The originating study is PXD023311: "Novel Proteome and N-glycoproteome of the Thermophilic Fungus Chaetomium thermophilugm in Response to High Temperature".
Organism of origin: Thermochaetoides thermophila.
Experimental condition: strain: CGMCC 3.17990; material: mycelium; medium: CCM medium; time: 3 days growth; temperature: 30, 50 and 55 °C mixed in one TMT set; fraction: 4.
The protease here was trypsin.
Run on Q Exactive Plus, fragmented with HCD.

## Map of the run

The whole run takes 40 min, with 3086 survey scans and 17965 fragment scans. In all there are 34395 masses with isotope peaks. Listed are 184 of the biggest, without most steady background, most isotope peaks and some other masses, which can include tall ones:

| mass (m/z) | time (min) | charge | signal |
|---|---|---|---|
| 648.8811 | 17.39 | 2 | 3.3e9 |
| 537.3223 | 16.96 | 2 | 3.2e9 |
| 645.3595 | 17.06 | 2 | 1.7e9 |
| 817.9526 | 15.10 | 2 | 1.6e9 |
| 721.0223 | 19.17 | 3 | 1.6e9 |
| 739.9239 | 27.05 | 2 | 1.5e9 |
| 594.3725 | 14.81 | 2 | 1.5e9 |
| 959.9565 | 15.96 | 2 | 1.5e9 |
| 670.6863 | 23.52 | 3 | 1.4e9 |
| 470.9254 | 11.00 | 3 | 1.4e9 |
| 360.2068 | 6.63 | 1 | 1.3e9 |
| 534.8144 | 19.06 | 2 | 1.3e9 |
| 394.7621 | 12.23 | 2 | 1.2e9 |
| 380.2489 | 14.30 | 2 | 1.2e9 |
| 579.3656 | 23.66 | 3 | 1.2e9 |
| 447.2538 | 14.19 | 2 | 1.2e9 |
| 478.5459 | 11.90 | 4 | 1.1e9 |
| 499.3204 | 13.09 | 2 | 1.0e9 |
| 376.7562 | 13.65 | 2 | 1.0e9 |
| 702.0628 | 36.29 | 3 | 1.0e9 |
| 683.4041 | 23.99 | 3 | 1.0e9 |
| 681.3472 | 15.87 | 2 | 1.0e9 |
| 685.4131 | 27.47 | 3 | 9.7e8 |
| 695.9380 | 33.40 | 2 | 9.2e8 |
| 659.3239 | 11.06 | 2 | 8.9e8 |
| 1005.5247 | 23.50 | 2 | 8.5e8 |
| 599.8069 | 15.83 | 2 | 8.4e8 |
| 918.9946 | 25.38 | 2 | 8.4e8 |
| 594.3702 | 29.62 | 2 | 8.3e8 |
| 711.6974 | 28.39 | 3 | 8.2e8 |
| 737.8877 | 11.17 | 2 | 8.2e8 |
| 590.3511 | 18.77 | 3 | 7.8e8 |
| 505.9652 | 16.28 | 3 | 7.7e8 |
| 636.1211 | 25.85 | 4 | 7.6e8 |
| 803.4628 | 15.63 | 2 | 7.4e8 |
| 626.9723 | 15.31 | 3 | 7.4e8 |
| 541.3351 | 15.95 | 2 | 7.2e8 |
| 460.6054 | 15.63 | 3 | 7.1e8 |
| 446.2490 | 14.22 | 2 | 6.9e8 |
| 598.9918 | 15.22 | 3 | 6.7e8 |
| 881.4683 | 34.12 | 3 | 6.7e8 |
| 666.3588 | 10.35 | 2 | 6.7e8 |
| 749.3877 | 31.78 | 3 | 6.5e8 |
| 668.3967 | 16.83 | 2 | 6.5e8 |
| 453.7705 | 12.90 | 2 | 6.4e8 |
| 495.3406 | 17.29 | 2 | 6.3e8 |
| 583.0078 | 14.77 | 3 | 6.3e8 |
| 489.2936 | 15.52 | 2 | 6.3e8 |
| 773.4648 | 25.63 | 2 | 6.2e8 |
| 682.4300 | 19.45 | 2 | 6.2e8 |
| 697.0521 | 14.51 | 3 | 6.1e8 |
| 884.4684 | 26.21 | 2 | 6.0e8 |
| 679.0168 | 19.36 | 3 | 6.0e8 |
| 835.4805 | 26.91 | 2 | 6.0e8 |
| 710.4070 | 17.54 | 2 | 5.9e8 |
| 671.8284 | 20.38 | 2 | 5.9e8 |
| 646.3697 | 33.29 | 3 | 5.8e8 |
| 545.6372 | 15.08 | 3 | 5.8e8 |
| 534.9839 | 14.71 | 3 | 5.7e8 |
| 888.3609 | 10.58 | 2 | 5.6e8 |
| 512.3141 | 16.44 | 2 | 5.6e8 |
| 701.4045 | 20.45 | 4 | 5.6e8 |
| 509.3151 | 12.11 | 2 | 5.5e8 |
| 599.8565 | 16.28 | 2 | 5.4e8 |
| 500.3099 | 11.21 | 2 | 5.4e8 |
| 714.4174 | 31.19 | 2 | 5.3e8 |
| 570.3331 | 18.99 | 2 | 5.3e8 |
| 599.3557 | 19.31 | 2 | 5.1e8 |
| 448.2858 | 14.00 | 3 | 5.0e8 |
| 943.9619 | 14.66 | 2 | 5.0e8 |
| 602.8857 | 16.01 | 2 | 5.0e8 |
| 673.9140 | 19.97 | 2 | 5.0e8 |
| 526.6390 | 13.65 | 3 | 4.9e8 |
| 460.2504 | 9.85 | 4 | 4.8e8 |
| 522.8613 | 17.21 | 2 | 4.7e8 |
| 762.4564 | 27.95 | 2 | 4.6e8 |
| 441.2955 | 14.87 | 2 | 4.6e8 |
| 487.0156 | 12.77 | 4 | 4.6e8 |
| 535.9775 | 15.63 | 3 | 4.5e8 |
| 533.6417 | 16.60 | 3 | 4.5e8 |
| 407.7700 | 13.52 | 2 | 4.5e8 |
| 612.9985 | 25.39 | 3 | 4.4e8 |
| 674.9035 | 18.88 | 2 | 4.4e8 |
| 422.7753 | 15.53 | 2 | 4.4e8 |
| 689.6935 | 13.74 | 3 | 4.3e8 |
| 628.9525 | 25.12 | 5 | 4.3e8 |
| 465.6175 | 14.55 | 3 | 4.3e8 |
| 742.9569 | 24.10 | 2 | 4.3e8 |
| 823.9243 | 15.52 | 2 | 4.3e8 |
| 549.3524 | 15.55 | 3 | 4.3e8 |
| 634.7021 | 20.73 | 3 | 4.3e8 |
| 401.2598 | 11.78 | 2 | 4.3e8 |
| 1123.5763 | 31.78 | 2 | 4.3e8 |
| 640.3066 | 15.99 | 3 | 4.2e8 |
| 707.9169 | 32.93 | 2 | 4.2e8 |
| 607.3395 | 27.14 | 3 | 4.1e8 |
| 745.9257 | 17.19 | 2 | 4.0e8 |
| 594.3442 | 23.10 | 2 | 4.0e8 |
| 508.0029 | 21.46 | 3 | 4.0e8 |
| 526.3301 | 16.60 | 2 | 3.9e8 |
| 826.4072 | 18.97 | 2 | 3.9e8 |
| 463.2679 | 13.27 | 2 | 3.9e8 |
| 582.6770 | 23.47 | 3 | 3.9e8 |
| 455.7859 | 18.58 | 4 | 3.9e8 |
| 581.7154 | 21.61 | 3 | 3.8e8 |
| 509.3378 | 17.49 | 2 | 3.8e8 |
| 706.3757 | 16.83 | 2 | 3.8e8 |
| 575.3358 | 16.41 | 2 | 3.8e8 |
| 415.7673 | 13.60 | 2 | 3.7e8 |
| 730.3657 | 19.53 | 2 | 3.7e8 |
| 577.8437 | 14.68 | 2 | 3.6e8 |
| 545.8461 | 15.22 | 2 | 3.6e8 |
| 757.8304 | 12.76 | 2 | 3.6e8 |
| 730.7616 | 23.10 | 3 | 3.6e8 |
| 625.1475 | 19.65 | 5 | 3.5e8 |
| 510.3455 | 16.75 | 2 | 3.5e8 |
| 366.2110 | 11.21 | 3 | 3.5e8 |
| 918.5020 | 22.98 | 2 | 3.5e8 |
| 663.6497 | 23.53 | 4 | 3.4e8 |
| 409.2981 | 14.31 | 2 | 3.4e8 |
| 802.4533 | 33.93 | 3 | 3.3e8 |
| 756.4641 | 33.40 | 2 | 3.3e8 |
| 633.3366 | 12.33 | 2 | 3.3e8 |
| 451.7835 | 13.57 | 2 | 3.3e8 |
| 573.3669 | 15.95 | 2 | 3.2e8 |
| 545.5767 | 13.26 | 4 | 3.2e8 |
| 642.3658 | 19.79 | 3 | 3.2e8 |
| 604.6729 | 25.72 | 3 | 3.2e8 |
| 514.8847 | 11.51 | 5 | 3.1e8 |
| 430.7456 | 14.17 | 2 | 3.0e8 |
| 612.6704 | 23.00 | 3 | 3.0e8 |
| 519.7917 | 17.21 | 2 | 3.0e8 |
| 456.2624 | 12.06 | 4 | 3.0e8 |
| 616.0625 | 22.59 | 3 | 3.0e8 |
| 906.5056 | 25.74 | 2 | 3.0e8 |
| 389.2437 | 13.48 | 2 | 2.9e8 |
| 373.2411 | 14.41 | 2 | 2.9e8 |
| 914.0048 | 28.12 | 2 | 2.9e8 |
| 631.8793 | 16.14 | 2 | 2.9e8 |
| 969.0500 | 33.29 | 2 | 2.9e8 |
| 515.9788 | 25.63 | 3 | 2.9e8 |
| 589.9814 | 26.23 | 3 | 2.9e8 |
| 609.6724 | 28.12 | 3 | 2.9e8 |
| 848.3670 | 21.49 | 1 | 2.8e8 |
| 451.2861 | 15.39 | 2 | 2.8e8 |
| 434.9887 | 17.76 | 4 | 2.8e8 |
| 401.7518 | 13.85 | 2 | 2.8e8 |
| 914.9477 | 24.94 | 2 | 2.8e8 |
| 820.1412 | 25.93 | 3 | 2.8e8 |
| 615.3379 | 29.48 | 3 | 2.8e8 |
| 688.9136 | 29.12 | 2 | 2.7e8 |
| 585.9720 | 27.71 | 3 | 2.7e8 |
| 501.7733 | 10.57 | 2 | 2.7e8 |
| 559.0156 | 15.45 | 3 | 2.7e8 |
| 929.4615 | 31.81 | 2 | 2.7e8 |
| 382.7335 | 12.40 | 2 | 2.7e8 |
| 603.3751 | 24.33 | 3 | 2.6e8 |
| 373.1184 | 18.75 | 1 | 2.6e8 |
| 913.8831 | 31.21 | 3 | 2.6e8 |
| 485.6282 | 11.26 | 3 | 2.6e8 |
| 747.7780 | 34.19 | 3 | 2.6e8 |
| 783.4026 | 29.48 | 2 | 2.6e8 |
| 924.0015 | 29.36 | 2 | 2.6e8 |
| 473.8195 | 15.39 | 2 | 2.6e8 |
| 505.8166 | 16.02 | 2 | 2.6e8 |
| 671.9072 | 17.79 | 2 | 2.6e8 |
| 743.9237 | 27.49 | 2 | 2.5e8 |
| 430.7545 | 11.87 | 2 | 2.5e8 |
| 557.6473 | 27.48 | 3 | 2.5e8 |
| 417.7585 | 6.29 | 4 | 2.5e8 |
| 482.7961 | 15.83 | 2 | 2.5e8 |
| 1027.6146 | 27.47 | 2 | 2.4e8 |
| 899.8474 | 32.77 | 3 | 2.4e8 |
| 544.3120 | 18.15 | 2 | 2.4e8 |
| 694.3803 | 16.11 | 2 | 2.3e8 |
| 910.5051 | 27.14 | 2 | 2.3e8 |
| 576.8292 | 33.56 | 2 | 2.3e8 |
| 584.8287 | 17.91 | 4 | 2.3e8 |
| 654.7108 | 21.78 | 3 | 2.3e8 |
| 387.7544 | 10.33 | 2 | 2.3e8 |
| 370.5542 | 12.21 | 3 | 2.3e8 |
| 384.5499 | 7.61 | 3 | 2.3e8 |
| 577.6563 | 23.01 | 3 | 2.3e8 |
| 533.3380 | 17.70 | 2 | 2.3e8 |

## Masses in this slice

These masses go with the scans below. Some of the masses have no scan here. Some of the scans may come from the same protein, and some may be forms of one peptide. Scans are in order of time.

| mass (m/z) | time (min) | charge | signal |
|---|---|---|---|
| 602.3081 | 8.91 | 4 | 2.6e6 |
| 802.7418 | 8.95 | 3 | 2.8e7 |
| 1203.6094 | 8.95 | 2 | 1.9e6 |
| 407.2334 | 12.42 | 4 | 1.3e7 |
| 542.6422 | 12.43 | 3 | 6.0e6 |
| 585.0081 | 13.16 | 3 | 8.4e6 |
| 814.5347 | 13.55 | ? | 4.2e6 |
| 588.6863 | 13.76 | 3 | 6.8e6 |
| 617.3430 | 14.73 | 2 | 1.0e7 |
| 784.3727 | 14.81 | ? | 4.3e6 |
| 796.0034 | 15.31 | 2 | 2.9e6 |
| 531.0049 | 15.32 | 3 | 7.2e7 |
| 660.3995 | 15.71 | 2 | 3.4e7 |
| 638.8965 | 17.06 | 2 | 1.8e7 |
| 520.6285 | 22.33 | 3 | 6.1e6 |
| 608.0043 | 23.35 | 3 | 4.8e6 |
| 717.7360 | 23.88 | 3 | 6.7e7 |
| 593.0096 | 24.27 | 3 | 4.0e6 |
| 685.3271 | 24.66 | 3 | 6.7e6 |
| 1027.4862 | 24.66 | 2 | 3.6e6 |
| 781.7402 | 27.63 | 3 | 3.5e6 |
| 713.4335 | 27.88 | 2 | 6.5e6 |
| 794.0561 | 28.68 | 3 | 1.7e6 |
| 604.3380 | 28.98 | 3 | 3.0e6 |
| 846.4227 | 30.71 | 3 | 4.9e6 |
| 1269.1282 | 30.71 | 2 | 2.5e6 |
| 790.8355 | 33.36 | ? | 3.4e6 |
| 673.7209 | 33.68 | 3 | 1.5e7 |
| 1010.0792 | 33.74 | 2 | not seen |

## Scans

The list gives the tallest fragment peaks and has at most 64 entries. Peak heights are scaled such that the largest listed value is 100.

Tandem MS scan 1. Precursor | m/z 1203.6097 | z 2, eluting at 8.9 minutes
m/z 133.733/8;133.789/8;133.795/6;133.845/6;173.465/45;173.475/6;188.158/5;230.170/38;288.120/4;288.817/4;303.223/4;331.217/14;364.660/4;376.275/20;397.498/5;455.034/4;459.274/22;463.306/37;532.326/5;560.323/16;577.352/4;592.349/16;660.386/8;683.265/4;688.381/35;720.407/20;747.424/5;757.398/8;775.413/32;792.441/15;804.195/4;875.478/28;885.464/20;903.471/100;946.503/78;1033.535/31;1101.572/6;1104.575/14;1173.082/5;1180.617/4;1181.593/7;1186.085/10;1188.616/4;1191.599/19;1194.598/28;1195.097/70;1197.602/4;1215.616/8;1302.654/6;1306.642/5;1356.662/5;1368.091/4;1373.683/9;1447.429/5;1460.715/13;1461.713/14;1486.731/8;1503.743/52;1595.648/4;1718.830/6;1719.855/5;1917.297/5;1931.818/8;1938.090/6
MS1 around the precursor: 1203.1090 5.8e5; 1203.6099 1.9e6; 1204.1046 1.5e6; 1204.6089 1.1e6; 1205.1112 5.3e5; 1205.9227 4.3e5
Likeliest peptide: [TMT6plex]-TQTQSQPTNSASPEQESK[TMT6plex]
Probability: 99%
Source protein: Cytochrome oxidase c assembly-domain-containing protein (CTHT_0044980, G0S990, Chaetomium thermophilum)
Peak assignments:
b6	903.471
y6	946.503
precursor-NH3^2	1195.097
y12	1503.743
tag ion	230.170
y2	463.306
b4	688.381
b5	775.413
y7	1033.535
precursor-H2O^2	1194.598
a6	875.478
b2	459.274
b6-H2O	885.464
y1	376.275
y4	720.407
y9	1191.599
b3	560.323
y3	592.349
y8	1104.575
b1	331.217
b12 13C	1461.713
b12	1460.715
b11	1373.683
b9	1215.616
y12-NH3	1486.731
a4	660.386
b5-H2O	757.398
b10	1302.654
b8	1101.572
y14	1718.830
a5	747.424
a3	532.326
b11-NH3	1356.662
a1	303.223
b9-H2O	1197.602

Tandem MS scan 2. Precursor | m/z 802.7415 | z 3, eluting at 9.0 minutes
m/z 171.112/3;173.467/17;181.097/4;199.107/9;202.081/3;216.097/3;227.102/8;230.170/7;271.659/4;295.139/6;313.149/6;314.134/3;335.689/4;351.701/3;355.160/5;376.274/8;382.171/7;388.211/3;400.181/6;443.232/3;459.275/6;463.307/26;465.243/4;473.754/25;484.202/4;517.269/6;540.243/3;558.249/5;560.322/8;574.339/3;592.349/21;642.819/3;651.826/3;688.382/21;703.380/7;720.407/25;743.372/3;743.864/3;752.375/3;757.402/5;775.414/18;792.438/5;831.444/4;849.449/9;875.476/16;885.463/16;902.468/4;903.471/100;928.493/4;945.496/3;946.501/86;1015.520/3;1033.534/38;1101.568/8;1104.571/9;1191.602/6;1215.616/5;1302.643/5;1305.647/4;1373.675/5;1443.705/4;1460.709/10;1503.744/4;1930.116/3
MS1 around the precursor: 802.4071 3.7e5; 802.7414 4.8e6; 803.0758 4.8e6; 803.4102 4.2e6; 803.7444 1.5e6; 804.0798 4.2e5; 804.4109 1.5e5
Same neutral mass as scan 1, at another charge and at about the same time. The peaks in common include that scan's y2, y3, y4, y6, y7, y8, y9 and y12.
Likeliest peptide: [TMT6plex]-TQTQSQPTNSASPEQESK[TMT6plex]
Probability: 99%
Source protein: Cytochrome oxidase c assembly-domain-containing protein (CTHT_0044980, G0S990, Chaetomium thermophilum)
Peak assignments:
b6	903.471
y6	946.501
y7	1033.534
y2	463.307
y4	720.407
y6^2	473.754
y3	592.349
b4	688.382
b5	775.414
b6-H2O	885.463
a6	875.476
b12	1460.709
y5	849.449
internal-PT	199.107
y8	1104.571
b3	560.322
b8	1101.568
internal-PE	227.102
y1	376.274
tag ion	230.170
y4-NH3	703.380
b2	459.275
internal-SQP-H2O	295.139
y7^2	517.269
internal-SQP	313.149
internal-PTNS	400.181
y9	1191.602
b5-H2O	757.402
internal-PEQ	355.160
b9	1215.616
b11	1373.675
b10	1302.643
internal-PTNSAS	558.249
y6-H2O	928.493
y12	1503.744
y10	1305.647
internal-PEQE	484.202
y6-NH3^2	465.243
y5-H2O	831.444
internal-PT-H2O	181.097
y12-H2O^2	743.372
internal-NS	202.081
y7-H2O	1015.520
internal-SPE	314.134
y4-H2O^2	351.701
internal-PT-CO	171.112
internal-QS	216.097
y12^2	752.375
y3-H2O	574.339
y12-NH3^2	743.864

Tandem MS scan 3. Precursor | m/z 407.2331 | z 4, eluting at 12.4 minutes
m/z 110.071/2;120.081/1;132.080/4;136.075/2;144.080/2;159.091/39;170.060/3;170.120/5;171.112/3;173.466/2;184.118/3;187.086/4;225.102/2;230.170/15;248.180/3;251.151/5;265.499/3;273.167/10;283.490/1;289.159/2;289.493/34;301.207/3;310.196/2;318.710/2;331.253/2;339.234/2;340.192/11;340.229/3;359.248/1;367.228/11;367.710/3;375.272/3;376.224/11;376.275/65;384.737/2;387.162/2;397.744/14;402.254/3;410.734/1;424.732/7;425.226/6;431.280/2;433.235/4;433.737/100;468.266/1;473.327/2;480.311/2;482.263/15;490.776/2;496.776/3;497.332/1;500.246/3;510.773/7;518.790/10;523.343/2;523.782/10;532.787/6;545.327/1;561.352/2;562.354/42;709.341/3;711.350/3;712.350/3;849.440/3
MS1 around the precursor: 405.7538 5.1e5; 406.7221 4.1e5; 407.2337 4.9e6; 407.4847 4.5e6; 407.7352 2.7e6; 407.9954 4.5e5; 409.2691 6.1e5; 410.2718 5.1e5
Likeliest peptide: [TMT6plex]-HIRDDPTWK[TMT6plex]
Probability: 99%
Source protein: Malate synthase (CTHT_0012510, G0S166, Chaetomium thermophilum)
Peak assignments:
b5^2	433.737
y1	376.275
y2	562.354
immonium W	159.091
b5^3	289.493
b6^2	482.263
tag ion	230.170
b1	367.228
b4^2	376.224
b7-H2O^2	523.782
y2-NH3^2	273.167
b5-H2O^2	424.732
b7^2	532.787
b5-NH3^2	425.226
b4^3	251.151
b5-NH3	849.440
b1^2	184.118
internal-IRDD	500.246
b4-NH3^2	367.710
b2	480.311
b3^2	318.710
internal-RDD	387.162
b3-NH3^2	310.196
a1	339.234
immonium H	110.071
y2-NH3	545.327
y1-NH3	359.248

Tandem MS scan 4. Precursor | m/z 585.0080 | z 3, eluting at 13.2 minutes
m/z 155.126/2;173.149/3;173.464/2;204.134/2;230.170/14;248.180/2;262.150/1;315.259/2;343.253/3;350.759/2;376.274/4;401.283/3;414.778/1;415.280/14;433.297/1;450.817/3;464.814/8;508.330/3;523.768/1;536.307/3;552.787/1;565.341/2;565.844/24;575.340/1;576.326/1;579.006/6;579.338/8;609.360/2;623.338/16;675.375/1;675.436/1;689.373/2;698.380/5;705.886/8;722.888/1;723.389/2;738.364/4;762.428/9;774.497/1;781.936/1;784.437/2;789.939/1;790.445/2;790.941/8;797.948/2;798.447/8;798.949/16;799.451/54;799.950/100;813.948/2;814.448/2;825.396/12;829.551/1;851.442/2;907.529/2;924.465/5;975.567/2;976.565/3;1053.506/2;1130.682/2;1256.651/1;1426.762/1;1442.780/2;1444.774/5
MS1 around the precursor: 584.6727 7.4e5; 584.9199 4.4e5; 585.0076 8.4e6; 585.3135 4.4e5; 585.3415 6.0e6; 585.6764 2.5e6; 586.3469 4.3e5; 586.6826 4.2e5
Likeliest peptide: [TMT6plex]-IK[TMT6plex]EVSDSC[Carbamidomethyl]K[TMT6plex]
Probability: 99%
Source protein: 5'-nucleotidase-like protein (CTHT_0072030, G0SFT2, Chaetomium thermophilum)
Peak assignments:
b6^2	565.844
y3	623.338
b3^2	415.280
tag ion	230.170
y5	825.396
y8^2	705.886
b4^2	464.814
precursor-NH3^3	579.338
precursor-H2O^3	579.006
y6	924.465
y1	376.274
y4	738.364
b1	343.253
b5^2	508.330
y2	536.307
y7	1053.506
b7^2	609.360
b6	1130.682
b2^2	350.759
a1	315.259
b8^2	689.373
b3	829.551

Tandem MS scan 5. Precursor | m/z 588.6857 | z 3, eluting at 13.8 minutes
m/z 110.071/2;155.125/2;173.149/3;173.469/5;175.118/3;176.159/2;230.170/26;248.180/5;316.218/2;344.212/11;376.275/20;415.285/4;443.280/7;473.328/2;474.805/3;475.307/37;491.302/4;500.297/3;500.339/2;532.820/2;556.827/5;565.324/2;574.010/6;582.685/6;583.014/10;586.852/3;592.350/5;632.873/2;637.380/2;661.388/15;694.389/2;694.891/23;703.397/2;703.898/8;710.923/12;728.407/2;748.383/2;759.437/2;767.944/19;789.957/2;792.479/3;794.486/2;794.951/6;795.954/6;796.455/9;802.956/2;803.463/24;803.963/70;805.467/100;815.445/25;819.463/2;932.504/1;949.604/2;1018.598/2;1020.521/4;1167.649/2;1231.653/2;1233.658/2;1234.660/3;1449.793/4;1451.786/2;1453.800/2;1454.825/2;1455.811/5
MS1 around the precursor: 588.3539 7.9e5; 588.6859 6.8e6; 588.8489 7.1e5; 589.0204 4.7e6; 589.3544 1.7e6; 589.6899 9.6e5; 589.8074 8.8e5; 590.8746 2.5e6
Likeliest peptide: [TMT6plex]-NVGSLDK[TMT6plex]TDK[TMT6plex]
Probability: 99%
Source protein: Iron-sulfur cluster assembly protein (CTHT_0047420, G0S9W5, Chaetomium thermophilum)
Peak assignments:
y4^2	475.307
tag ion	230.170
b6	815.445
b9^2	694.891
y1	376.275
y8^2	661.388
y9^2	710.923
b1	344.212
precursor-NH3^3	583.014
b2	443.280
precursor-H2O^3	582.685
y3	592.350
a2	415.285
y2	491.302
b7^2	586.852
b3	500.297
y7^2	632.873
y5^2	532.820
a1	316.218
b8^2	637.380
y4	949.604

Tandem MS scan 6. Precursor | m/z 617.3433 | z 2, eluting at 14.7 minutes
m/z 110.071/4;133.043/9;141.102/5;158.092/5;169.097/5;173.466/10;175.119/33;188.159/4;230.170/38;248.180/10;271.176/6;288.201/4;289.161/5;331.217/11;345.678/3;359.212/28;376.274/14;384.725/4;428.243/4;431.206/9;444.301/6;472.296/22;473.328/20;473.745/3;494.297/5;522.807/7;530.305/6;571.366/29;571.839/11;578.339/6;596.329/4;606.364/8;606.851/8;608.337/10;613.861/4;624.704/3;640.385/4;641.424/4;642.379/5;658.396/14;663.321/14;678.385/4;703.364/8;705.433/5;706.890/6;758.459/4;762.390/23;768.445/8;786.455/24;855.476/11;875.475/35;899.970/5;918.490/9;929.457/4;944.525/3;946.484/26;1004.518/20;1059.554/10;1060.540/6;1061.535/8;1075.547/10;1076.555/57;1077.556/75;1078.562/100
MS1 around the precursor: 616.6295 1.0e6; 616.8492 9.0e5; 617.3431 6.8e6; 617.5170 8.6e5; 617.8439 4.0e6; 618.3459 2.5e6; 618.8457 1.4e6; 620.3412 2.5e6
Likeliest peptide: [TMT6plex]-EIVSQC[Carbamidomethyl]IR
Probability: 99%
Source protein: Fatty acid synthase subunit alpha (CTHT_0037740, G0S866, Chaetomium thermophilum)
Peak assignments:
tag ion	230.170
y7	875.475
y1	175.119
b3	571.366
b1	359.212
b6	946.484
b5	786.455
y6	762.390
b2	472.296
b4	658.396
y5	663.321
a1	331.217
precursor-H2O^2	608.337
immonium C(cam)	133.043
a6	918.490
y3-NH3	431.206
b5-H2O	768.445
a2	444.301
y2-NH3	271.176
y1-NH3	158.092
a5	758.459
b6-NH3	929.457
b4-H2O	640.385
y2	288.201

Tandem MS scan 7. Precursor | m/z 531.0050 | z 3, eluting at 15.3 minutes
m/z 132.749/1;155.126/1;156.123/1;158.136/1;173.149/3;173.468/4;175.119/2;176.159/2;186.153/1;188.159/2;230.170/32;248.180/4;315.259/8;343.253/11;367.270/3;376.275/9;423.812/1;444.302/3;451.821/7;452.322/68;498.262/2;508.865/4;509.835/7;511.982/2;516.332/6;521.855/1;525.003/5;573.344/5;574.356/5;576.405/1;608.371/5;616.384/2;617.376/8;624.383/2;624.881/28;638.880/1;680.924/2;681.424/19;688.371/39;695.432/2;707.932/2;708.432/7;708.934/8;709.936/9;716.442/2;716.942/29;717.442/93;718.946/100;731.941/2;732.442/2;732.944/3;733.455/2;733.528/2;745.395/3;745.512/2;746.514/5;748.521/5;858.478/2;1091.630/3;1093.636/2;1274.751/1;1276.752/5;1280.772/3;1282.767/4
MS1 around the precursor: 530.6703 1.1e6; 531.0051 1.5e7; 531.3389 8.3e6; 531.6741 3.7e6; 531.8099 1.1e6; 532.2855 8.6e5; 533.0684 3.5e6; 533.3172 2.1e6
Likeliest peptide: [TMT6plex]-ITEDGIK[TMT6plex]K[TMT6plex]
Probability: 99%
Source protein: Malate synthase (CTHT_0012510, G0S166, Chaetomium thermophilum)
Peak assignments:
y4^2	452.322
b4	688.371
tag ion	230.170
y7^2	624.881
b1	343.253
y1	376.275
a1	315.259
y5^2	509.835
precursor-H2O^3	525.003
b7^2	608.371
b3	573.344
y6^2	574.356
b5	745.395
y2^2	367.270
b2	444.302
b6	858.478
y2	733.528
y3^2	423.812

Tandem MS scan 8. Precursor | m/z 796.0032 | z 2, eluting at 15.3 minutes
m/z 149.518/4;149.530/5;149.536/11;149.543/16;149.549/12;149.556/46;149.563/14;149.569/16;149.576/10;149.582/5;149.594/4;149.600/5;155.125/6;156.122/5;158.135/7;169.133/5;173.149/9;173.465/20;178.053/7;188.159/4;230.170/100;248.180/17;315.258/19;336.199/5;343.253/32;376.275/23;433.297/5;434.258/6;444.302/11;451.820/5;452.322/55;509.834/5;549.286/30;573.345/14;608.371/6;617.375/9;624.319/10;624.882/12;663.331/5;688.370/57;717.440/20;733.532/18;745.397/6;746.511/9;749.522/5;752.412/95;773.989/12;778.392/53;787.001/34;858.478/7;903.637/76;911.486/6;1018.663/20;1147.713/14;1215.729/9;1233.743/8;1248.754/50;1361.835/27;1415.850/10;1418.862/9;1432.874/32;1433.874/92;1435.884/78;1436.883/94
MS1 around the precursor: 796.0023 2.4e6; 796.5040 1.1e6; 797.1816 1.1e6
Same neutral mass as scan 7, in a different charge state and at about the same time. Shared peaks include scan 7's b5, b6, b7^2, y1, y2, y4^2, y5^2 and y7^2.
Likeliest peptide: [TMT6plex]-ITEDGIK[TMT6plex]K[TMT6plex]
Probability: 99%
Source protein: Malate synthase (CTHT_0012510, G0S166, Chaetomium thermophilum)
Peak assignments:
tag ion	230.170
y4	903.637
b4	688.370
y4^2	452.322
y7	1248.754
precursor-H2O^2	787.001
b1	343.253
y1	376.275
y5	1018.663
a1	315.258
y2	733.532
b3	573.345
y6	1147.713
y7^2	624.882
b2	444.302
b7	1215.729
b6	858.478
b5	745.397
b7^2	608.371
y5^2	509.834

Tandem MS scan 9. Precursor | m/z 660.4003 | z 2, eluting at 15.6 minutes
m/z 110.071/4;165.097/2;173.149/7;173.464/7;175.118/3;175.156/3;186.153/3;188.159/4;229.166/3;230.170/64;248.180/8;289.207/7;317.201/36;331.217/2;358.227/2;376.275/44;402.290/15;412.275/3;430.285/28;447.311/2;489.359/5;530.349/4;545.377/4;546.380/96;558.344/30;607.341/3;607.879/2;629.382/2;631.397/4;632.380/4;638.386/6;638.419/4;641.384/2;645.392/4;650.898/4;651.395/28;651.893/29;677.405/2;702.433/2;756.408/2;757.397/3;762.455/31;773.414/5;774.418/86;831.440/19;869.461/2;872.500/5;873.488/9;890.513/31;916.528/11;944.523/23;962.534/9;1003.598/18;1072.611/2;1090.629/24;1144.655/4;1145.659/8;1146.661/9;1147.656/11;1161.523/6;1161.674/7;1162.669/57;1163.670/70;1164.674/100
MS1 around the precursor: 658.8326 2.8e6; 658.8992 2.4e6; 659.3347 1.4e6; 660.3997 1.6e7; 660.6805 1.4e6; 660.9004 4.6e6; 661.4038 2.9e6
Likeliest peptide: [TMT6plex]-SIQTDGIK[TMT6plex]
Probability: 99%
Source protein: Fatty acid synthase subunit alpha (CTHT_0037740, G0S866, Chaetomium thermophilum)
Peak assignments:
y3	546.380
b5	774.418
tag ion	230.170
y1	376.275
b1	317.201
y6	890.513
y5	762.455
b3	558.344
precursor-NH3^2	651.893
b2	430.285
precursor-H2O^2	651.395
b7	944.523
b6	831.440
y7	1003.598
a2	402.290
a7	916.528
y6-NH3	873.488
a1	289.207
y2	489.359
y6-H2O	872.500
a3	530.349
b2-H2O	412.275
b5-NH3	757.397
b4-H2O	641.384
b5-H2O	756.408

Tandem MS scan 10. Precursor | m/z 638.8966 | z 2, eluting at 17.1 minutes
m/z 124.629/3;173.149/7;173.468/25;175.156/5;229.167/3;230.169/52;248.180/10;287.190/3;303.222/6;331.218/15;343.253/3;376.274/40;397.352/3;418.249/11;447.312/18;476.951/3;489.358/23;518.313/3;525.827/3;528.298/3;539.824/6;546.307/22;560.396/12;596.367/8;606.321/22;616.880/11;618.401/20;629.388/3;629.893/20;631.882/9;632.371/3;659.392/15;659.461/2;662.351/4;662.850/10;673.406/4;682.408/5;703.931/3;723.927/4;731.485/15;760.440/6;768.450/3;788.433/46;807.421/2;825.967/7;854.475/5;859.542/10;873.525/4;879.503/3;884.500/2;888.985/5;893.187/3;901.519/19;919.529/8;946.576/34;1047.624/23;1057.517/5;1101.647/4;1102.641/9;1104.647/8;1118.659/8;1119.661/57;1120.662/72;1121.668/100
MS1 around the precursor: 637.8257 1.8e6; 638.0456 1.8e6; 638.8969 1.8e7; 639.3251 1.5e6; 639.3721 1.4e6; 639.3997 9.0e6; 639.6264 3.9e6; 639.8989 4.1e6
Likeliest peptide: [TMT6plex]-TSQLEIK[TMT6plex]
Probability: 99%
Source protein: Fatty acid synthase subunit alpha (CTHT_0037740, G0S866, Chaetomium thermophilum)
Peak assignments:
tag ion	230.169
b5	788.433
y1	376.274
y6	946.576
y2	489.358
b3	546.307
precursor-H2O^2	629.893
y3	618.401
b6	901.519
y4	731.485
b4	659.392
b1	331.218
b2	418.249
y5	859.542
a1	303.222
a5	760.440
a6	873.525
a3	518.313
b3-H2O	528.298

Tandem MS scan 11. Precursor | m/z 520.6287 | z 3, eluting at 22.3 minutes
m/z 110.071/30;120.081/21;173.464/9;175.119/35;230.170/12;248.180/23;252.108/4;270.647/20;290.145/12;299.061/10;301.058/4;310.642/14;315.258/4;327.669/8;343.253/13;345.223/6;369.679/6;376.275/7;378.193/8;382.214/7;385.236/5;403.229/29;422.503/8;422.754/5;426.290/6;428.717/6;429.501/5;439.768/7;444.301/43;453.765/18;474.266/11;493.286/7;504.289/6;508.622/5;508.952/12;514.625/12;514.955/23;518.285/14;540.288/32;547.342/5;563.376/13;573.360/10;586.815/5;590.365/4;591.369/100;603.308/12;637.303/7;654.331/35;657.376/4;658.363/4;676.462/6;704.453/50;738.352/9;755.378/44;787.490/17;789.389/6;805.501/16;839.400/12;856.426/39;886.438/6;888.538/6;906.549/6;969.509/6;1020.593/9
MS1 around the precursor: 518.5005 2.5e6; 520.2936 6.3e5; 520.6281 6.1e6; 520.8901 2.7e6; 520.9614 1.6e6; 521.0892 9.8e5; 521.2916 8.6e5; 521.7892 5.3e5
Likeliest peptide: [TMT6plex]-ITFLTTNHIDR
Probability: 99%
Source protein: Putative mitochondrial chaperone protein (CTHT_0056430, G0SC96, Chaetomium thermophilum)
Peak assignments:
b3	591.369
b4	704.453
y6	755.378
b2	444.301
y7	856.426
y1	175.119
y5	654.331
y4	540.288
immonium H	110.071
y3	403.229
precursor-NH3^3	514.955
immonium F	120.081
y4^2	270.647
b5-H2O	787.490
b5	805.501
b1	343.253
a3	563.376
y7-NH3	839.400
tag ion	230.170
y2	290.145
precursor-H2O^3	514.625
b3-H2O	573.360
y6-NH3	738.352
b7	1020.593
y5^2	327.669
y6^2	378.193
y5-NH3	637.303
y8	969.509
b6	906.549
b6-H2O	888.538
y7^2	428.717
a4	676.462
y6-NH3^2	369.679
b2-H2O	426.290
a1	315.258
internal-NH	252.108

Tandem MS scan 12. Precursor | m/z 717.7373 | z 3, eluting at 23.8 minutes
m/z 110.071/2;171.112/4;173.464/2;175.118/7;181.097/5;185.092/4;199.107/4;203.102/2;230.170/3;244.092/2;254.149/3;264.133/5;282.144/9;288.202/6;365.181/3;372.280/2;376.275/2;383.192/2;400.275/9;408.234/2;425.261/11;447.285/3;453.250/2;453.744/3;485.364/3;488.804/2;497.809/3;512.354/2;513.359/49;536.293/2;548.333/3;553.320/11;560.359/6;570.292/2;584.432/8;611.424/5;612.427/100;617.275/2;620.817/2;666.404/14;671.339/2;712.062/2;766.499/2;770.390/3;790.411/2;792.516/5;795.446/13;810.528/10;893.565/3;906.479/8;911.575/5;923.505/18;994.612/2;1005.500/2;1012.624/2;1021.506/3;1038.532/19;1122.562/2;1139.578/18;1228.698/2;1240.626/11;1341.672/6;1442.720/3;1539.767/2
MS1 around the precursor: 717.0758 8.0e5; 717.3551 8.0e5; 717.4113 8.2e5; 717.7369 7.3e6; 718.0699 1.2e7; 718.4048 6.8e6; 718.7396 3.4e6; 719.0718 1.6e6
Likeliest peptide: [TMT6plex]-GLLVPTTTTDQELQHLR
Probability: 99%
Source protein: Eukaryotic translation initiation factor 6 (TIF6, G0S683, Chaetomium thermophilum)
Peak assignments:
b4	612.427
b3	513.359
y8	1038.532
y9	1139.578
y7	923.505
y5	666.404
y6	795.446
y10	1240.626
y3	425.261
y4	553.320
b6	810.528
b2	400.275
y7-NH3	906.479
a4	584.432
y1	175.118
y11	1341.672
y2	288.202
internal-PT-H2O	181.097
b7	911.575
b6-H2O	792.516
internal-PT	199.107
internal-TT-H2O	185.092
internal-PT-CO	171.112
b7-H2O	893.565
a3	485.364
y7-NH3^2	453.744
y12	1442.720
y8-NH3	1021.506
y13^2	770.390
tag ion	230.170
internal-PTTTTD	617.275
b10	1228.698
y9^2	570.292
y10^2	620.817
y11^2	671.339
y7-H2O^2	453.250
immonium H	110.071
b8-H2O	994.612
internal-TT	203.102
a2	372.280
y3-NH3	408.234
y13	1539.767
precursor-NH3^3	712.062
b8	1012.624
y4-NH3	536.293
internal-DQ	244.092

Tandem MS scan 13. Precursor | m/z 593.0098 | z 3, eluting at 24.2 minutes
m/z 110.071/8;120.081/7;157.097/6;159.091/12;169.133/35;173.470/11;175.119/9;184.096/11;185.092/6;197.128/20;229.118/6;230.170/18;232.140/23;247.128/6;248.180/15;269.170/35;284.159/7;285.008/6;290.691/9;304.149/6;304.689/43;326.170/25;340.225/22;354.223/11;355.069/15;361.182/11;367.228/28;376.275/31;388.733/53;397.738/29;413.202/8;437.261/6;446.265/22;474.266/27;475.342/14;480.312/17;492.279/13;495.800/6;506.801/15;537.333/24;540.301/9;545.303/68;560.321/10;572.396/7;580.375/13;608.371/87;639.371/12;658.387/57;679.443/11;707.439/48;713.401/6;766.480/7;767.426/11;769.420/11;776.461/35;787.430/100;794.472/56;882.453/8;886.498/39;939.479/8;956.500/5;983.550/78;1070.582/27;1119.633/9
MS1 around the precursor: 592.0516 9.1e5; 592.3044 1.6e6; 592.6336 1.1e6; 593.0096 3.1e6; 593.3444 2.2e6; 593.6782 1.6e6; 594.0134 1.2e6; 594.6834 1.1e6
Likeliest peptide: [TMT6plex]-HIGAVSPVEIALEGR
Probability: 99%
Source protein: 5'-nucleotidase-like protein (CTHT_0072030, G0SFT2, Chaetomium thermophilum)
Peak assignments:
y7	787.430
b4	608.371
y9	983.550
y5	545.303
y6	658.387
b6	794.472
b6-H2O^2	388.733
b5	707.439
b4^2	304.689
y8	886.498
b3^2	269.170
b6-H2O	776.461
internal-PV-CO	169.133
b6^2	397.738
b1	367.228
y10	1070.582
y4	474.266
internal-PVE	326.170
b3	537.333
y2	232.140
b7^2	446.265
internal-PV	197.128
tag ion	230.170
b2	480.312
y9^2	492.279
a4	580.375
y3	361.182
b5^2	354.223
a5	679.443
y7-H2O	769.420
b9^2	560.321
b9	1119.633
y1	175.119
immonium H	110.071
internal-SPVE	413.202
internal-VSP	284.159
a6	766.480
internal-SP	185.092
b7-H2O^2	437.261
b8^2	495.800
internal-SP-CO	157.097
internal-VE	229.118

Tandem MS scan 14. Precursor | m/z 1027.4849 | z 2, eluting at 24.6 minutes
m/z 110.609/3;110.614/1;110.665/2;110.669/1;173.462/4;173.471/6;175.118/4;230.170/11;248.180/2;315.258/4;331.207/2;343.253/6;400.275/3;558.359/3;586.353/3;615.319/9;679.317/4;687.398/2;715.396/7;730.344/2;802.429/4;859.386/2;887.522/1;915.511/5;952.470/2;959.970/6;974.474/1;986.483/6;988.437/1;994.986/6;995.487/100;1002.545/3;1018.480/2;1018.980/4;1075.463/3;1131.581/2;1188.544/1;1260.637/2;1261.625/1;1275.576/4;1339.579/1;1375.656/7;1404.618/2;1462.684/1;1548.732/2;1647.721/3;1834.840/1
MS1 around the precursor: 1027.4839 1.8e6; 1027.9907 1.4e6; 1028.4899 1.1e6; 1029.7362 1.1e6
Likeliest peptide: [TMT6plex]-LGWESLSEEDSNM[Oxidation]GVR
Probability: 99%
Source protein: Cytochrome oxidase c assembly-domain-containing protein (CTHT_0044980, G0S990, Chaetomium thermophilum)
Peak assignments:
precursor-CH4SO^2	995.487
tag ion	230.170
y6-CH4SO	615.319
b10	1375.656
b4	715.396
b1	343.253
b6	915.511
y1	175.118
b5	802.429
y6	679.317
a1	315.258
y12-CH4SO	1275.576
precursor-NH3^2	1018.980
y10-CH4SO	1075.463
y15-CH4SO	1647.721
b3	586.353
a3	558.359
b2	400.275
b7	1002.545
y13-CH4SO	1404.618
b8	1131.581
precursor-H2O^2	1018.480
y8-CH4SO	859.386
a4	687.398
y7-CH4SO	730.344
y3	331.207
b9	1260.637
y9-CH4SO	988.437
b11	1462.684
y11-CH4SO	1188.544
y12	1339.579
a6	887.522

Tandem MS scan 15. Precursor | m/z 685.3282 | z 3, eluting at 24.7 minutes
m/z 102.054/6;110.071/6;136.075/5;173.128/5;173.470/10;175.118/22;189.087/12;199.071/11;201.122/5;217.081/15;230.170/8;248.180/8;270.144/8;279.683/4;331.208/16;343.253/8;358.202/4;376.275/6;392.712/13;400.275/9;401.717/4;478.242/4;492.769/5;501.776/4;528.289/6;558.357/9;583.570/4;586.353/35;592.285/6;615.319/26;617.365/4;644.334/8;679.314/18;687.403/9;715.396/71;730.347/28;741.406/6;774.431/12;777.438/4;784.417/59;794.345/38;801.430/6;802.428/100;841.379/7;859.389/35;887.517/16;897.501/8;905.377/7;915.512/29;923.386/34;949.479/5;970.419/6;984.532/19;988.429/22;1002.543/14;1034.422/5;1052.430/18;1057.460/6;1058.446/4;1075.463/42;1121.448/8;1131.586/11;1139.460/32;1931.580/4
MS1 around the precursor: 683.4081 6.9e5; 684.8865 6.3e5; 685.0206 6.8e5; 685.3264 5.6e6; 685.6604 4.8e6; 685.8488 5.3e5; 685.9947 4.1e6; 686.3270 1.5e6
Same neutral mass as scan 14, at another charge and at about the same time. Recurring here: that scan's b4, b5, b6, b7, b8, y1, y3 and y6.
Likeliest peptide: [TMT6plex]-LGWESLSEEDSNM[Oxidation]GVR
Probability: 99%
Source protein: Cytochrome oxidase c assembly-domain-containing protein (CTHT_0044980, G0S990, Chaetomium thermophilum)
Peak assignments:
b5	802.428
b4	715.396
b5-H2O	784.417
y10-CH4SO	1075.463
y7	794.345
y8-CH4SO	859.389
b3	586.353
y8	923.386
y10	1139.460
b6	915.512
y7-CH4SO	730.347
y6-CH4SO	615.319
y9-CH4SO	988.429
y1	175.118
b7-H2O	984.532
y6	679.314
y9	1052.430
y3	331.208
a6	887.517
internal-ES	217.081
b7	1002.543
a5	774.431
internal-ES-CO	189.087
internal-ES-H2O	199.071
b8	1131.586
a3	558.357
b2	400.275
a4	687.403
y10-H2O	1121.448
tag ion	230.170
b1	343.253
b6-H2O	897.501
y8-H2O	905.377
y5	592.285
y5-CH4SO	528.289
immonium E	102.054
internal-SL-CO	173.128
y9-H2O	1034.422
internal-SL	201.122
y4	478.242

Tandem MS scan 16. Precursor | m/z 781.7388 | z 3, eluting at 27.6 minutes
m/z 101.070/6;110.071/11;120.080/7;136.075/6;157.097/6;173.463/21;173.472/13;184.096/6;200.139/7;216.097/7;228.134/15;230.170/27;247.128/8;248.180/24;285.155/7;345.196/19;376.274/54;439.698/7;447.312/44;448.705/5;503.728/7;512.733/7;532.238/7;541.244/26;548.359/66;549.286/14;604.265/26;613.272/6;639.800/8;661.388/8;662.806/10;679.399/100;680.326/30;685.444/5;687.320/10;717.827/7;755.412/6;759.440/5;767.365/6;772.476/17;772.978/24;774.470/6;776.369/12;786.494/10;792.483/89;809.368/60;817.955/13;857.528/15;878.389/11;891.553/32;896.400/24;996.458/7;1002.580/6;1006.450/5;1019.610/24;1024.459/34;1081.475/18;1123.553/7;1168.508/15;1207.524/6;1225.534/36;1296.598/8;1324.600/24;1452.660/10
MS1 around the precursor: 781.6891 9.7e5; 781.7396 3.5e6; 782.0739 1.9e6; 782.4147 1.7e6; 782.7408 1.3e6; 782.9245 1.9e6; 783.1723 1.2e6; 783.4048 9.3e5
Likeliest peptide: [TMT6plex]-N[Deamidated]GFMESQGSGVQVIMTAK[TMT6plex]
Probability: 99%
Source protein: Fatty acid synthase subunit alpha (CTHT_0037740, G0S866, Chaetomium thermophilum)
Peak assignments:
y4	679.399
y5	792.483
y3	548.359
b5	809.368
y1	376.274
y2	447.312
b10	1225.534
b7	1024.459
y6	891.553
b4	680.326
tag ion	230.170
b11	1324.600
y7	1019.610
b6	896.400
b1	345.196
b8	1081.475
internal-VQ	228.134
b9	1168.508
b3	549.286
b6-H2O	878.389
b12	1452.660
y4-H2O	661.388
a11	1296.598
internal-VQ-CO	200.139
internal-GVQ	285.155
a7	996.458
immonium F	120.080
internal-SQ	216.097
y5-H2O	774.470
y7-NH3	1002.580
immonium Q	101.070
b10-H2O	1207.524
internal-GV	157.097
b7-H2O	1006.450

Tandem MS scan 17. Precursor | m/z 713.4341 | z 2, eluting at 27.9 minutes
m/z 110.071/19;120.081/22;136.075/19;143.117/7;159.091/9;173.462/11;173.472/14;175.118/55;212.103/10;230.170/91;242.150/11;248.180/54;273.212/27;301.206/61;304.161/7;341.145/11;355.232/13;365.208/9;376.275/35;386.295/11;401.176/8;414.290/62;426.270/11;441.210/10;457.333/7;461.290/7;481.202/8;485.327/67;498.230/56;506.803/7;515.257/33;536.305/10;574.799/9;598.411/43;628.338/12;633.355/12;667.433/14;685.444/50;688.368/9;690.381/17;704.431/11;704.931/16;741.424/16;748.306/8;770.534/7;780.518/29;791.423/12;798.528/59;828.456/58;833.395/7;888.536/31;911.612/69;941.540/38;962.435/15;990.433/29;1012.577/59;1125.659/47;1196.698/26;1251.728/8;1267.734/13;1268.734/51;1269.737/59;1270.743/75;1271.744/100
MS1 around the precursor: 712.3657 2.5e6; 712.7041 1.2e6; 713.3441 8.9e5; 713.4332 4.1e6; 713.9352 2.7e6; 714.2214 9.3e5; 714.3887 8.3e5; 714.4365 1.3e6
Likeliest peptide: [TMT6plex]-ALAISLLPNER
Probability: 99%
Source protein: Selenoprotein O (CTHT_0006020, G0RYA7, Chaetomium thermophilum)
Peak assignments:
tag ion	230.170
b7	911.612
b3	485.327
b2	414.290
b1	301.206
b6	798.528
y9	1012.577
y7	828.456
y4-NH3	498.230
y1	175.118
b5	685.444
y10	1125.659
b4	598.411
y8	941.540
y4	515.257
b6-H2O	780.518
a1	273.212
precursor-H2O^2 13C	704.931
y6	741.424
b5-H2O	667.433
y5	628.338
precursor-H2O^2	704.431
internal-PNE	341.145
a2	386.295
internal-PN	212.103
y3-NH3	401.176
a3	457.333
y2	304.161
a6	770.534

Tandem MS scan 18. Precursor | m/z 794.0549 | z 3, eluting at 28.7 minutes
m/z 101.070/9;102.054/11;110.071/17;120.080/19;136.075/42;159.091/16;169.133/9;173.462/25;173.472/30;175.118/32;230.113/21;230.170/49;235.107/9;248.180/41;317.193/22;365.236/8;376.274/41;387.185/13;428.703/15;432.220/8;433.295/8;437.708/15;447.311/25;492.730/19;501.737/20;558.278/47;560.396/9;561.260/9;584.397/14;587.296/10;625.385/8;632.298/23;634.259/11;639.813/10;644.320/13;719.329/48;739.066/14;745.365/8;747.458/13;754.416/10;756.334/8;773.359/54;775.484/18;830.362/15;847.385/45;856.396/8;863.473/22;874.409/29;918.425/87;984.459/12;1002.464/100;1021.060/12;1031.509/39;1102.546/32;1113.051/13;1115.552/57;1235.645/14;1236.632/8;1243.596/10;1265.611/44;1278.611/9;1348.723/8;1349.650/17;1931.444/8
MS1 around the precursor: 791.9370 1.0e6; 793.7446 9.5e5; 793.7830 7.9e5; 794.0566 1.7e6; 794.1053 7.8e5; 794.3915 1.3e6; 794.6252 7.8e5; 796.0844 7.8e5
Likeliest peptide: [TMT6plex]-DQNGETQIYAIAQSAEDAAR
Probability: 99%
Source protein: serine--tRNA ligase (CTHT_0007410, G0RYP4, Chaetomium thermophilum)
Peak assignments:
b7	1002.464
y9	918.425
b8	1115.552
b5	773.359
tag ion	230.170
y7	719.329
y8	847.385
y12	1265.611
immonium Y	136.075
y10	1031.509
y1	175.118
y11	1102.546
b6	874.409
y6	632.298
y3	317.193
internal-TQ	230.113
b10	1349.650
y8-NH3	830.362
b4	644.320
b7-H2O	984.459
immonium E	102.054
b3	587.296
y5	561.260
immonium Q	101.070
b9	1278.611
internal-YA	235.107
b6-H2O	856.396
y4	432.220
y14-NH3^2	745.365
b5-NH3	756.334

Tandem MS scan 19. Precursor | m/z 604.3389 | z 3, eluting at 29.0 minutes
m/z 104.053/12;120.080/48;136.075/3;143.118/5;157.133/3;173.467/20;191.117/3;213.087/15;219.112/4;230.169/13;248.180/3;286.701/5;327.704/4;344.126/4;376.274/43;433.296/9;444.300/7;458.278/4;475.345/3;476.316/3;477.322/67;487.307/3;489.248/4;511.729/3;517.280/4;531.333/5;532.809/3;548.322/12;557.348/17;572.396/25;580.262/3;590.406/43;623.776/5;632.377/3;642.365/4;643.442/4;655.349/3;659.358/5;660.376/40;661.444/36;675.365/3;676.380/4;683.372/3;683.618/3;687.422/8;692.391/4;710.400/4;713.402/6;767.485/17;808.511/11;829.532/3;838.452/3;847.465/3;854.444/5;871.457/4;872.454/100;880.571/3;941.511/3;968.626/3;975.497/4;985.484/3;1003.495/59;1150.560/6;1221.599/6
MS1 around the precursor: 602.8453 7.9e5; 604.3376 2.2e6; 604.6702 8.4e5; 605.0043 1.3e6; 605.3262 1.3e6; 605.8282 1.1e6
Likeliest peptide: [TMT6plex]-TISEPDMFALTK[TMT6plex]
Probability: 99%
Source protein: Uncharacterized protein (CTHT_0017830, G0S2N1, Chaetomium thermophilum)
Peak assignments:
b6	872.454
y2	477.322
b7	1003.495
immonium F	120.080
y3	590.406
y1	376.274
b4	660.376
y4	661.444
y3-H2O	572.396
internal-PD	213.087
tag ion	230.169
immonium M	104.053
y5	808.511
b2	444.300
b9	1221.599
b8	1150.560
b3	531.333
y3-H2O^2	286.701
b6-H2O	854.444
internal-PDM	344.126
b4-H2O	642.365
a7	975.497
internal-FA	219.112
internal-FA-CO	191.117
b7-H2O	985.484
a4	632.377

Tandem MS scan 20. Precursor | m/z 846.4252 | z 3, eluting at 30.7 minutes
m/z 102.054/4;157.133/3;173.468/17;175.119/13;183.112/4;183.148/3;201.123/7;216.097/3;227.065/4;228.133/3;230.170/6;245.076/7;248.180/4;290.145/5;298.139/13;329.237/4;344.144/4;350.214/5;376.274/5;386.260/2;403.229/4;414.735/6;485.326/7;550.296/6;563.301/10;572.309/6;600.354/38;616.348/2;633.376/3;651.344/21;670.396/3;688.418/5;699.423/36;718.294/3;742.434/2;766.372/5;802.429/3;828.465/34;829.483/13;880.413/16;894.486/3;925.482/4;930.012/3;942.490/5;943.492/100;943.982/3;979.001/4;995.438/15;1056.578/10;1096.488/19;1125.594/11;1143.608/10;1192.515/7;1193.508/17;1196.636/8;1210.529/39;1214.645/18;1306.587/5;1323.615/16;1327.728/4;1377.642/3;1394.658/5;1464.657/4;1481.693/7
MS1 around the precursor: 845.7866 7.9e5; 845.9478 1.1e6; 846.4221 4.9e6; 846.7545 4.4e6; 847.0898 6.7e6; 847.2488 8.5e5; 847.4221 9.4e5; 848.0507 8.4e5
Likeliest peptide: [TMT6plex]-VGVDVEDISAINTDNDTFLDR
Probability: 99%
Source protein: Fatty acid synthase subunit alpha (CTHT_0037740, G0S866, Chaetomium thermophilum)
Peak assignments:
b7	943.492
y10	1210.529
b4	600.354
b5	699.423
b6	828.465
y5	651.344
y9	1096.488
b10	1214.645
y10-NH3	1193.508
y7	880.413
y11	1323.615
y8	995.438
y1	175.119
b9-H2O	1125.594
b8	1056.578
b9	1143.608
b10-H2O	1196.636
internal-IS	201.123
b3	485.326
internal-ED	245.076
y10-H2O	1192.515
y13	1481.693
tag ion	230.170
y4	550.296
y2	290.145
y11-NH3	1306.587
y6	766.372
y12	1394.658
internal-IS-H2O	183.112
y3	403.229
y13-NH3	1464.657
internal-DVE	344.144
b1	329.237
immonium E	102.054
b11	1327.728
internal-ED-H2O	227.065
b7-H2O	925.482
internal-NT	216.097
internal-IN	228.133
b2	386.260

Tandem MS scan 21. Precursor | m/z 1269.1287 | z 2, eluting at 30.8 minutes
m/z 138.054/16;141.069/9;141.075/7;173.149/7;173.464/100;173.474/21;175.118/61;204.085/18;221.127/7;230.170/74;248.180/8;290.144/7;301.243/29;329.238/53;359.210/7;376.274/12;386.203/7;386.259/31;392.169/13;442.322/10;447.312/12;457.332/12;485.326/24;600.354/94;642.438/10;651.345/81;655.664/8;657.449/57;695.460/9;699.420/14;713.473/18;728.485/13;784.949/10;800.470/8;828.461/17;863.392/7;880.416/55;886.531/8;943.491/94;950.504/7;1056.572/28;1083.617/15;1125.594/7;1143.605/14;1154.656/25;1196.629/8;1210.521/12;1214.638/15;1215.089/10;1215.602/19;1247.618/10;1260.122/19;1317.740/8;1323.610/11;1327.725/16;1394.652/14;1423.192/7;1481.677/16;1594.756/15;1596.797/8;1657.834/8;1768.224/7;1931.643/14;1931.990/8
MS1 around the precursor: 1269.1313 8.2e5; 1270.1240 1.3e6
The same neutral mass as scan 20, in a different charge state and at about the same time. Shared peaks include scan 20's y1, y2, y5, y7, y10, y11, y12 and y13.
Likeliest peptide: [TMT6plex]-VGVDVEDISAINTDNDTFLDR
Probability: 99%
Source protein: Fatty acid synthase subunit alpha (CTHT_0037740, G0S866, Chaetomium thermophilum)
Peak assignments:
b4	600.354
b7	943.491
y5	651.345
tag ion	230.170
y1	175.118
y7	880.416
b1	329.238
b2	386.259
a1	301.243
b8	1056.572
b3	485.326
precursor-H2O^2	1260.122
b6	828.461
b11	1327.725
y13	1481.677
b10	1214.638
y14	1594.756
y12	1394.652
b9	1143.605
b5	699.420
a3	457.332
y10	1210.521
y11	1323.610
b10-H2O	1196.629
b14	1657.834
a6	800.470
y7-NH3	863.392
y3-NH3	386.203
y2	290.144
b9-H2O	1125.594

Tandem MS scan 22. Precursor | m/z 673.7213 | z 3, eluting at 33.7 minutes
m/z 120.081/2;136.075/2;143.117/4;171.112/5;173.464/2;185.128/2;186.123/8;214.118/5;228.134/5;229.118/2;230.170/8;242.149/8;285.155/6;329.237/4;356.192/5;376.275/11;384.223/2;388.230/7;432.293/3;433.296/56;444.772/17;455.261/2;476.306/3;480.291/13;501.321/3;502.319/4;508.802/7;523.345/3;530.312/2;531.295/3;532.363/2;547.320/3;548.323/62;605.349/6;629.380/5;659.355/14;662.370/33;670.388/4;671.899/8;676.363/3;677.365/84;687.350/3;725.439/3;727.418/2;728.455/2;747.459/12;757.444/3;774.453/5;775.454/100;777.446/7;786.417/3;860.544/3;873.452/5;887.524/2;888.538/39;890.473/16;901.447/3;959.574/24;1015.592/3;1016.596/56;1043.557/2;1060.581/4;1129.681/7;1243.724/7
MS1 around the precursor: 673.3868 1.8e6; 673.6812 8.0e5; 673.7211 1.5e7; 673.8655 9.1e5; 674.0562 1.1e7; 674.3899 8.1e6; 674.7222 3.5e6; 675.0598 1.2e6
Likeliest peptide: [TMT6plex]-VFEGIIAGLNVEN[Deamidated]GK[TMT6plex]
Probability: 99%
Source protein: 5'-nucleotidase-like protein (CTHT_0072030, G0SFT2, Chaetomium thermophilum)
Peak assignments:
b5	775.454
y4	677.365
y3	548.323
y2	433.296
b8	1016.596
b6	888.538
b4	662.370
b7	959.574
y6	890.473
y4-H2O	659.355
a5	747.459
y1	376.275
tag ion	230.170
internal-NV-CO	186.123
internal-IAG	242.149
b9	1129.681
b10	1243.724
internal-GLN	285.155
b3	605.349
y6-NH3	873.452
internal-LN	228.134
internal-AGLN	356.192
internal-NV	214.118
internal-GI	171.112
y11-H2O^2	670.388
internal-GI-CO	143.117
y8	1060.581
b1	329.237
b5-H2O	757.444
y3-NH3	531.295
b2	476.306
a6	860.544
y8-NH3	1043.557
internal-IA	185.128
immonium F	120.081
internal-VE	229.118
y3-H2O	530.312
internal-GLNV	384.223

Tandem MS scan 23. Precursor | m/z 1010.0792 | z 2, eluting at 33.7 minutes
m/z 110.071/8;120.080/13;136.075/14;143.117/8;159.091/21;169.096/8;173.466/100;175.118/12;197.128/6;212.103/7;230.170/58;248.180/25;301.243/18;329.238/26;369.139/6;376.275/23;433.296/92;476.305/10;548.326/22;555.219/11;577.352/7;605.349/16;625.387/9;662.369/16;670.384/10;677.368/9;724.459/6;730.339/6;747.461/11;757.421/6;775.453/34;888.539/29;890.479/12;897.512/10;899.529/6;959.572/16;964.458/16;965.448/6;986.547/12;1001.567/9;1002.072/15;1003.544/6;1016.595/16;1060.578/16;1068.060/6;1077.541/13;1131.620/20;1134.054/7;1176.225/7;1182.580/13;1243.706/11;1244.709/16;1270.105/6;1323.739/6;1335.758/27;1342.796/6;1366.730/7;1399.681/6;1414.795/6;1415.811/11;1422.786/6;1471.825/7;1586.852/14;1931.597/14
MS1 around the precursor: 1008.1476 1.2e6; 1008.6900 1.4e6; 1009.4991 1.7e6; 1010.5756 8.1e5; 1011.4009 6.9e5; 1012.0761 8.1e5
Same neutral mass as scan 22, in a different charge state and at about the same time. Recurring here: that scan's b8, b10, y1, y2, y3, y4, y6 and y8.
Likeliest peptide: [TMT6plex]-VFEGIIAGLNVEN[Deamidated]GK[TMT6plex]
Probability: 99%
Source protein: 5'-nucleotidase-like protein (CTHT_0072030, G0SFT2, Chaetomium thermophilum)
Peak assignments:
y2	433.296
tag ion	230.170
b5	775.453
b6	888.539
b1	329.238
y1	376.275
y3	548.326
y9	1131.620
a1	301.243
y10	1244.709
b3	605.349
y8	1060.578
b8	1016.595
b4	662.369
b7	959.572
precursor-NH3^2 13C	1002.072
b13	1586.852
immonium F	120.080
y7-NH3	986.547
y6	890.479
a5	747.461
b10	1243.706
b2	476.305
y11-H2O^2	670.384
y4	677.368
precursor-NH3^2	1001.567
b12	1471.825
a3	577.352
y7	1003.544
y12	1414.795
b11	1342.796

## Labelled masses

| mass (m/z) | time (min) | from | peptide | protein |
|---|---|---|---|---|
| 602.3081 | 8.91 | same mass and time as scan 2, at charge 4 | [TMT6plex]-TQTQSQPTNSASPEQESK[TMT6plex] | Cytochrome oxidase c assembly-domain-containing protein (G0S990) |
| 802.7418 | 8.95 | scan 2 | [TMT6plex]-TQTQSQPTNSASPEQESK[TMT6plex] | Cytochrome oxidase c assembly-domain-containing protein (G0S990) |
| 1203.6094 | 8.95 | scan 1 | [TMT6plex]-TQTQSQPTNSASPEQESK[TMT6plex] | Cytochrome oxidase c assembly-domain-containing protein (G0S990) |
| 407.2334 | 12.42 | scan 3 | [TMT6plex]-HIRDDPTWK[TMT6plex] | Malate synthase (G0S166) |
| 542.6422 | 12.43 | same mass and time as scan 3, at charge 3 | [TMT6plex]-HIRDDPTWK[TMT6plex] | Malate synthase (G0S166) |
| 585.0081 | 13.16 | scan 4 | [TMT6plex]-IK[TMT6plex]EVSDSC[Carbamidomethyl]K[TMT6plex] | 5'-nucleotidase-like protein (G0SFT2) |
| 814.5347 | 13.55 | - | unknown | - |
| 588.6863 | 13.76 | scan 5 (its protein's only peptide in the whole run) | [TMT6plex]-NVGSLDK[TMT6plex]TDK[TMT6plex] | Iron-sulfur cluster assembly protein (G0S9W5) (rests on one peptide) |
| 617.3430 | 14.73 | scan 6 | [TMT6plex]-EIVSQC[Carbamidomethyl]IR | Fatty acid synthase subunit alpha (G0S866) |
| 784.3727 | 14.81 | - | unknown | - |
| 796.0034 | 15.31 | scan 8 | [TMT6plex]-ITEDGIK[TMT6plex]K[TMT6plex] | Malate synthase (G0S166) |
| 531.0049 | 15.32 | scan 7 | [TMT6plex]-ITEDGIK[TMT6plex]K[TMT6plex] | Malate synthase (G0S166) |
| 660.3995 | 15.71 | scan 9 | [TMT6plex]-SIQTDGIK[TMT6plex] | Fatty acid synthase subunit alpha (G0S866) |
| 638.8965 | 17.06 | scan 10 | [TMT6plex]-TSQLEIK[TMT6plex] | Fatty acid synthase subunit alpha (G0S866) |
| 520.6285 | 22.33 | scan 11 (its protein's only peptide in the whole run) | [TMT6plex]-ITFLTTNHIDR | Putative mitochondrial chaperone protein (G0SC96) (rests on one peptide) |
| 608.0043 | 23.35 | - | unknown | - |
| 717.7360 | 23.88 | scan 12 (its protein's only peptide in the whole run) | [TMT6plex]-GLLVPTTTTDQELQHLR | TIF6 (rests on one peptide) |
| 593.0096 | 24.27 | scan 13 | [TMT6plex]-HIGAVSPVEIALEGR | 5'-nucleotidase-like protein (G0SFT2) |
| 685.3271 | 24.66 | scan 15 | [TMT6plex]-LGWESLSEEDSNM[Oxidation]GVR | Cytochrome oxidase c assembly-domain-containing protein (G0S990) |
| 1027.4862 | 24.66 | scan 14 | [TMT6plex]-LGWESLSEEDSNM[Oxidation]GVR | Cytochrome oxidase c assembly-domain-containing protein (G0S990) |
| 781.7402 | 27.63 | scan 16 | [TMT6plex]-N[Deamidated]GFMESQGSGVQVIMTAK[TMT6plex] | Fatty acid synthase subunit alpha (G0S866) |
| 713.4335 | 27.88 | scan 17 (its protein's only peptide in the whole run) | [TMT6plex]-ALAISLLPNER | Selenoprotein O (G0RYA7) (rests on one peptide) |
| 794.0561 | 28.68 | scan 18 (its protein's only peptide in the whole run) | [TMT6plex]-DQNGETQIYAIAQSAEDAAR | serine--tRNA ligase (G0RYP4) (rests on one peptide) |
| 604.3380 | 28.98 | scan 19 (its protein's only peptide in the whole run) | [TMT6plex]-TISEPDMFALTK[TMT6plex] | Uncharacterized protein (G0S2N1) (rests on one peptide) |
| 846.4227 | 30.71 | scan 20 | [TMT6plex]-VGVDVEDISAINTDNDTFLDR | Fatty acid synthase subunit alpha (G0S866) |
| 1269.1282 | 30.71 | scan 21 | [TMT6plex]-VGVDVEDISAINTDNDTFLDR | Fatty acid synthase subunit alpha (G0S866) |
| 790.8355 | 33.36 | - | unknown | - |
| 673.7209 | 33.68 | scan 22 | [TMT6plex]-VFEGIIAGLNVEN[Deamidated]GK[TMT6plex] | 5'-nucleotidase-like protein (G0SFT2) |
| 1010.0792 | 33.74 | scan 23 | [TMT6plex]-VFEGIIAGLNVEN[Deamidated]GK[TMT6plex] | 5'-nucleotidase-like protein (G0SFT2) |

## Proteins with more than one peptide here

- Scans 1, 2, 14 and 15: 2 peptides of Cytochrome oxidase c assembly-domain-containing protein (CTHT_0044980, G0S990, Chaetomium thermophilum). These scans cover residues 250-267 and 292-307 of its 360 residues.
- Scans 3, 7 and 8: 2 peptides of Malate synthase (CTHT_0012510, G0S166, Chaetomium thermophilum). These scans cover residues 72-80 and 415-422 of its 542 residues.
- Scans 4, 13, 22 and 23: 3 peptides of 5'-nucleotidase-like protein (CTHT_0072030, G0SFT2, Chaetomium thermophilum). These scans cover residues 434-448 and 533-556 of its 569 residues.
- Scans 6, 9, 10, 16, 20 and 21: 5 peptides of Fatty acid synthase subunit alpha (CTHT_0037740, G0S866, Chaetomium thermophilum). These scans cover residues 428-435, 561-567, 1344-1361, 1603-1610 and 1745-1765 of its 1865 residues.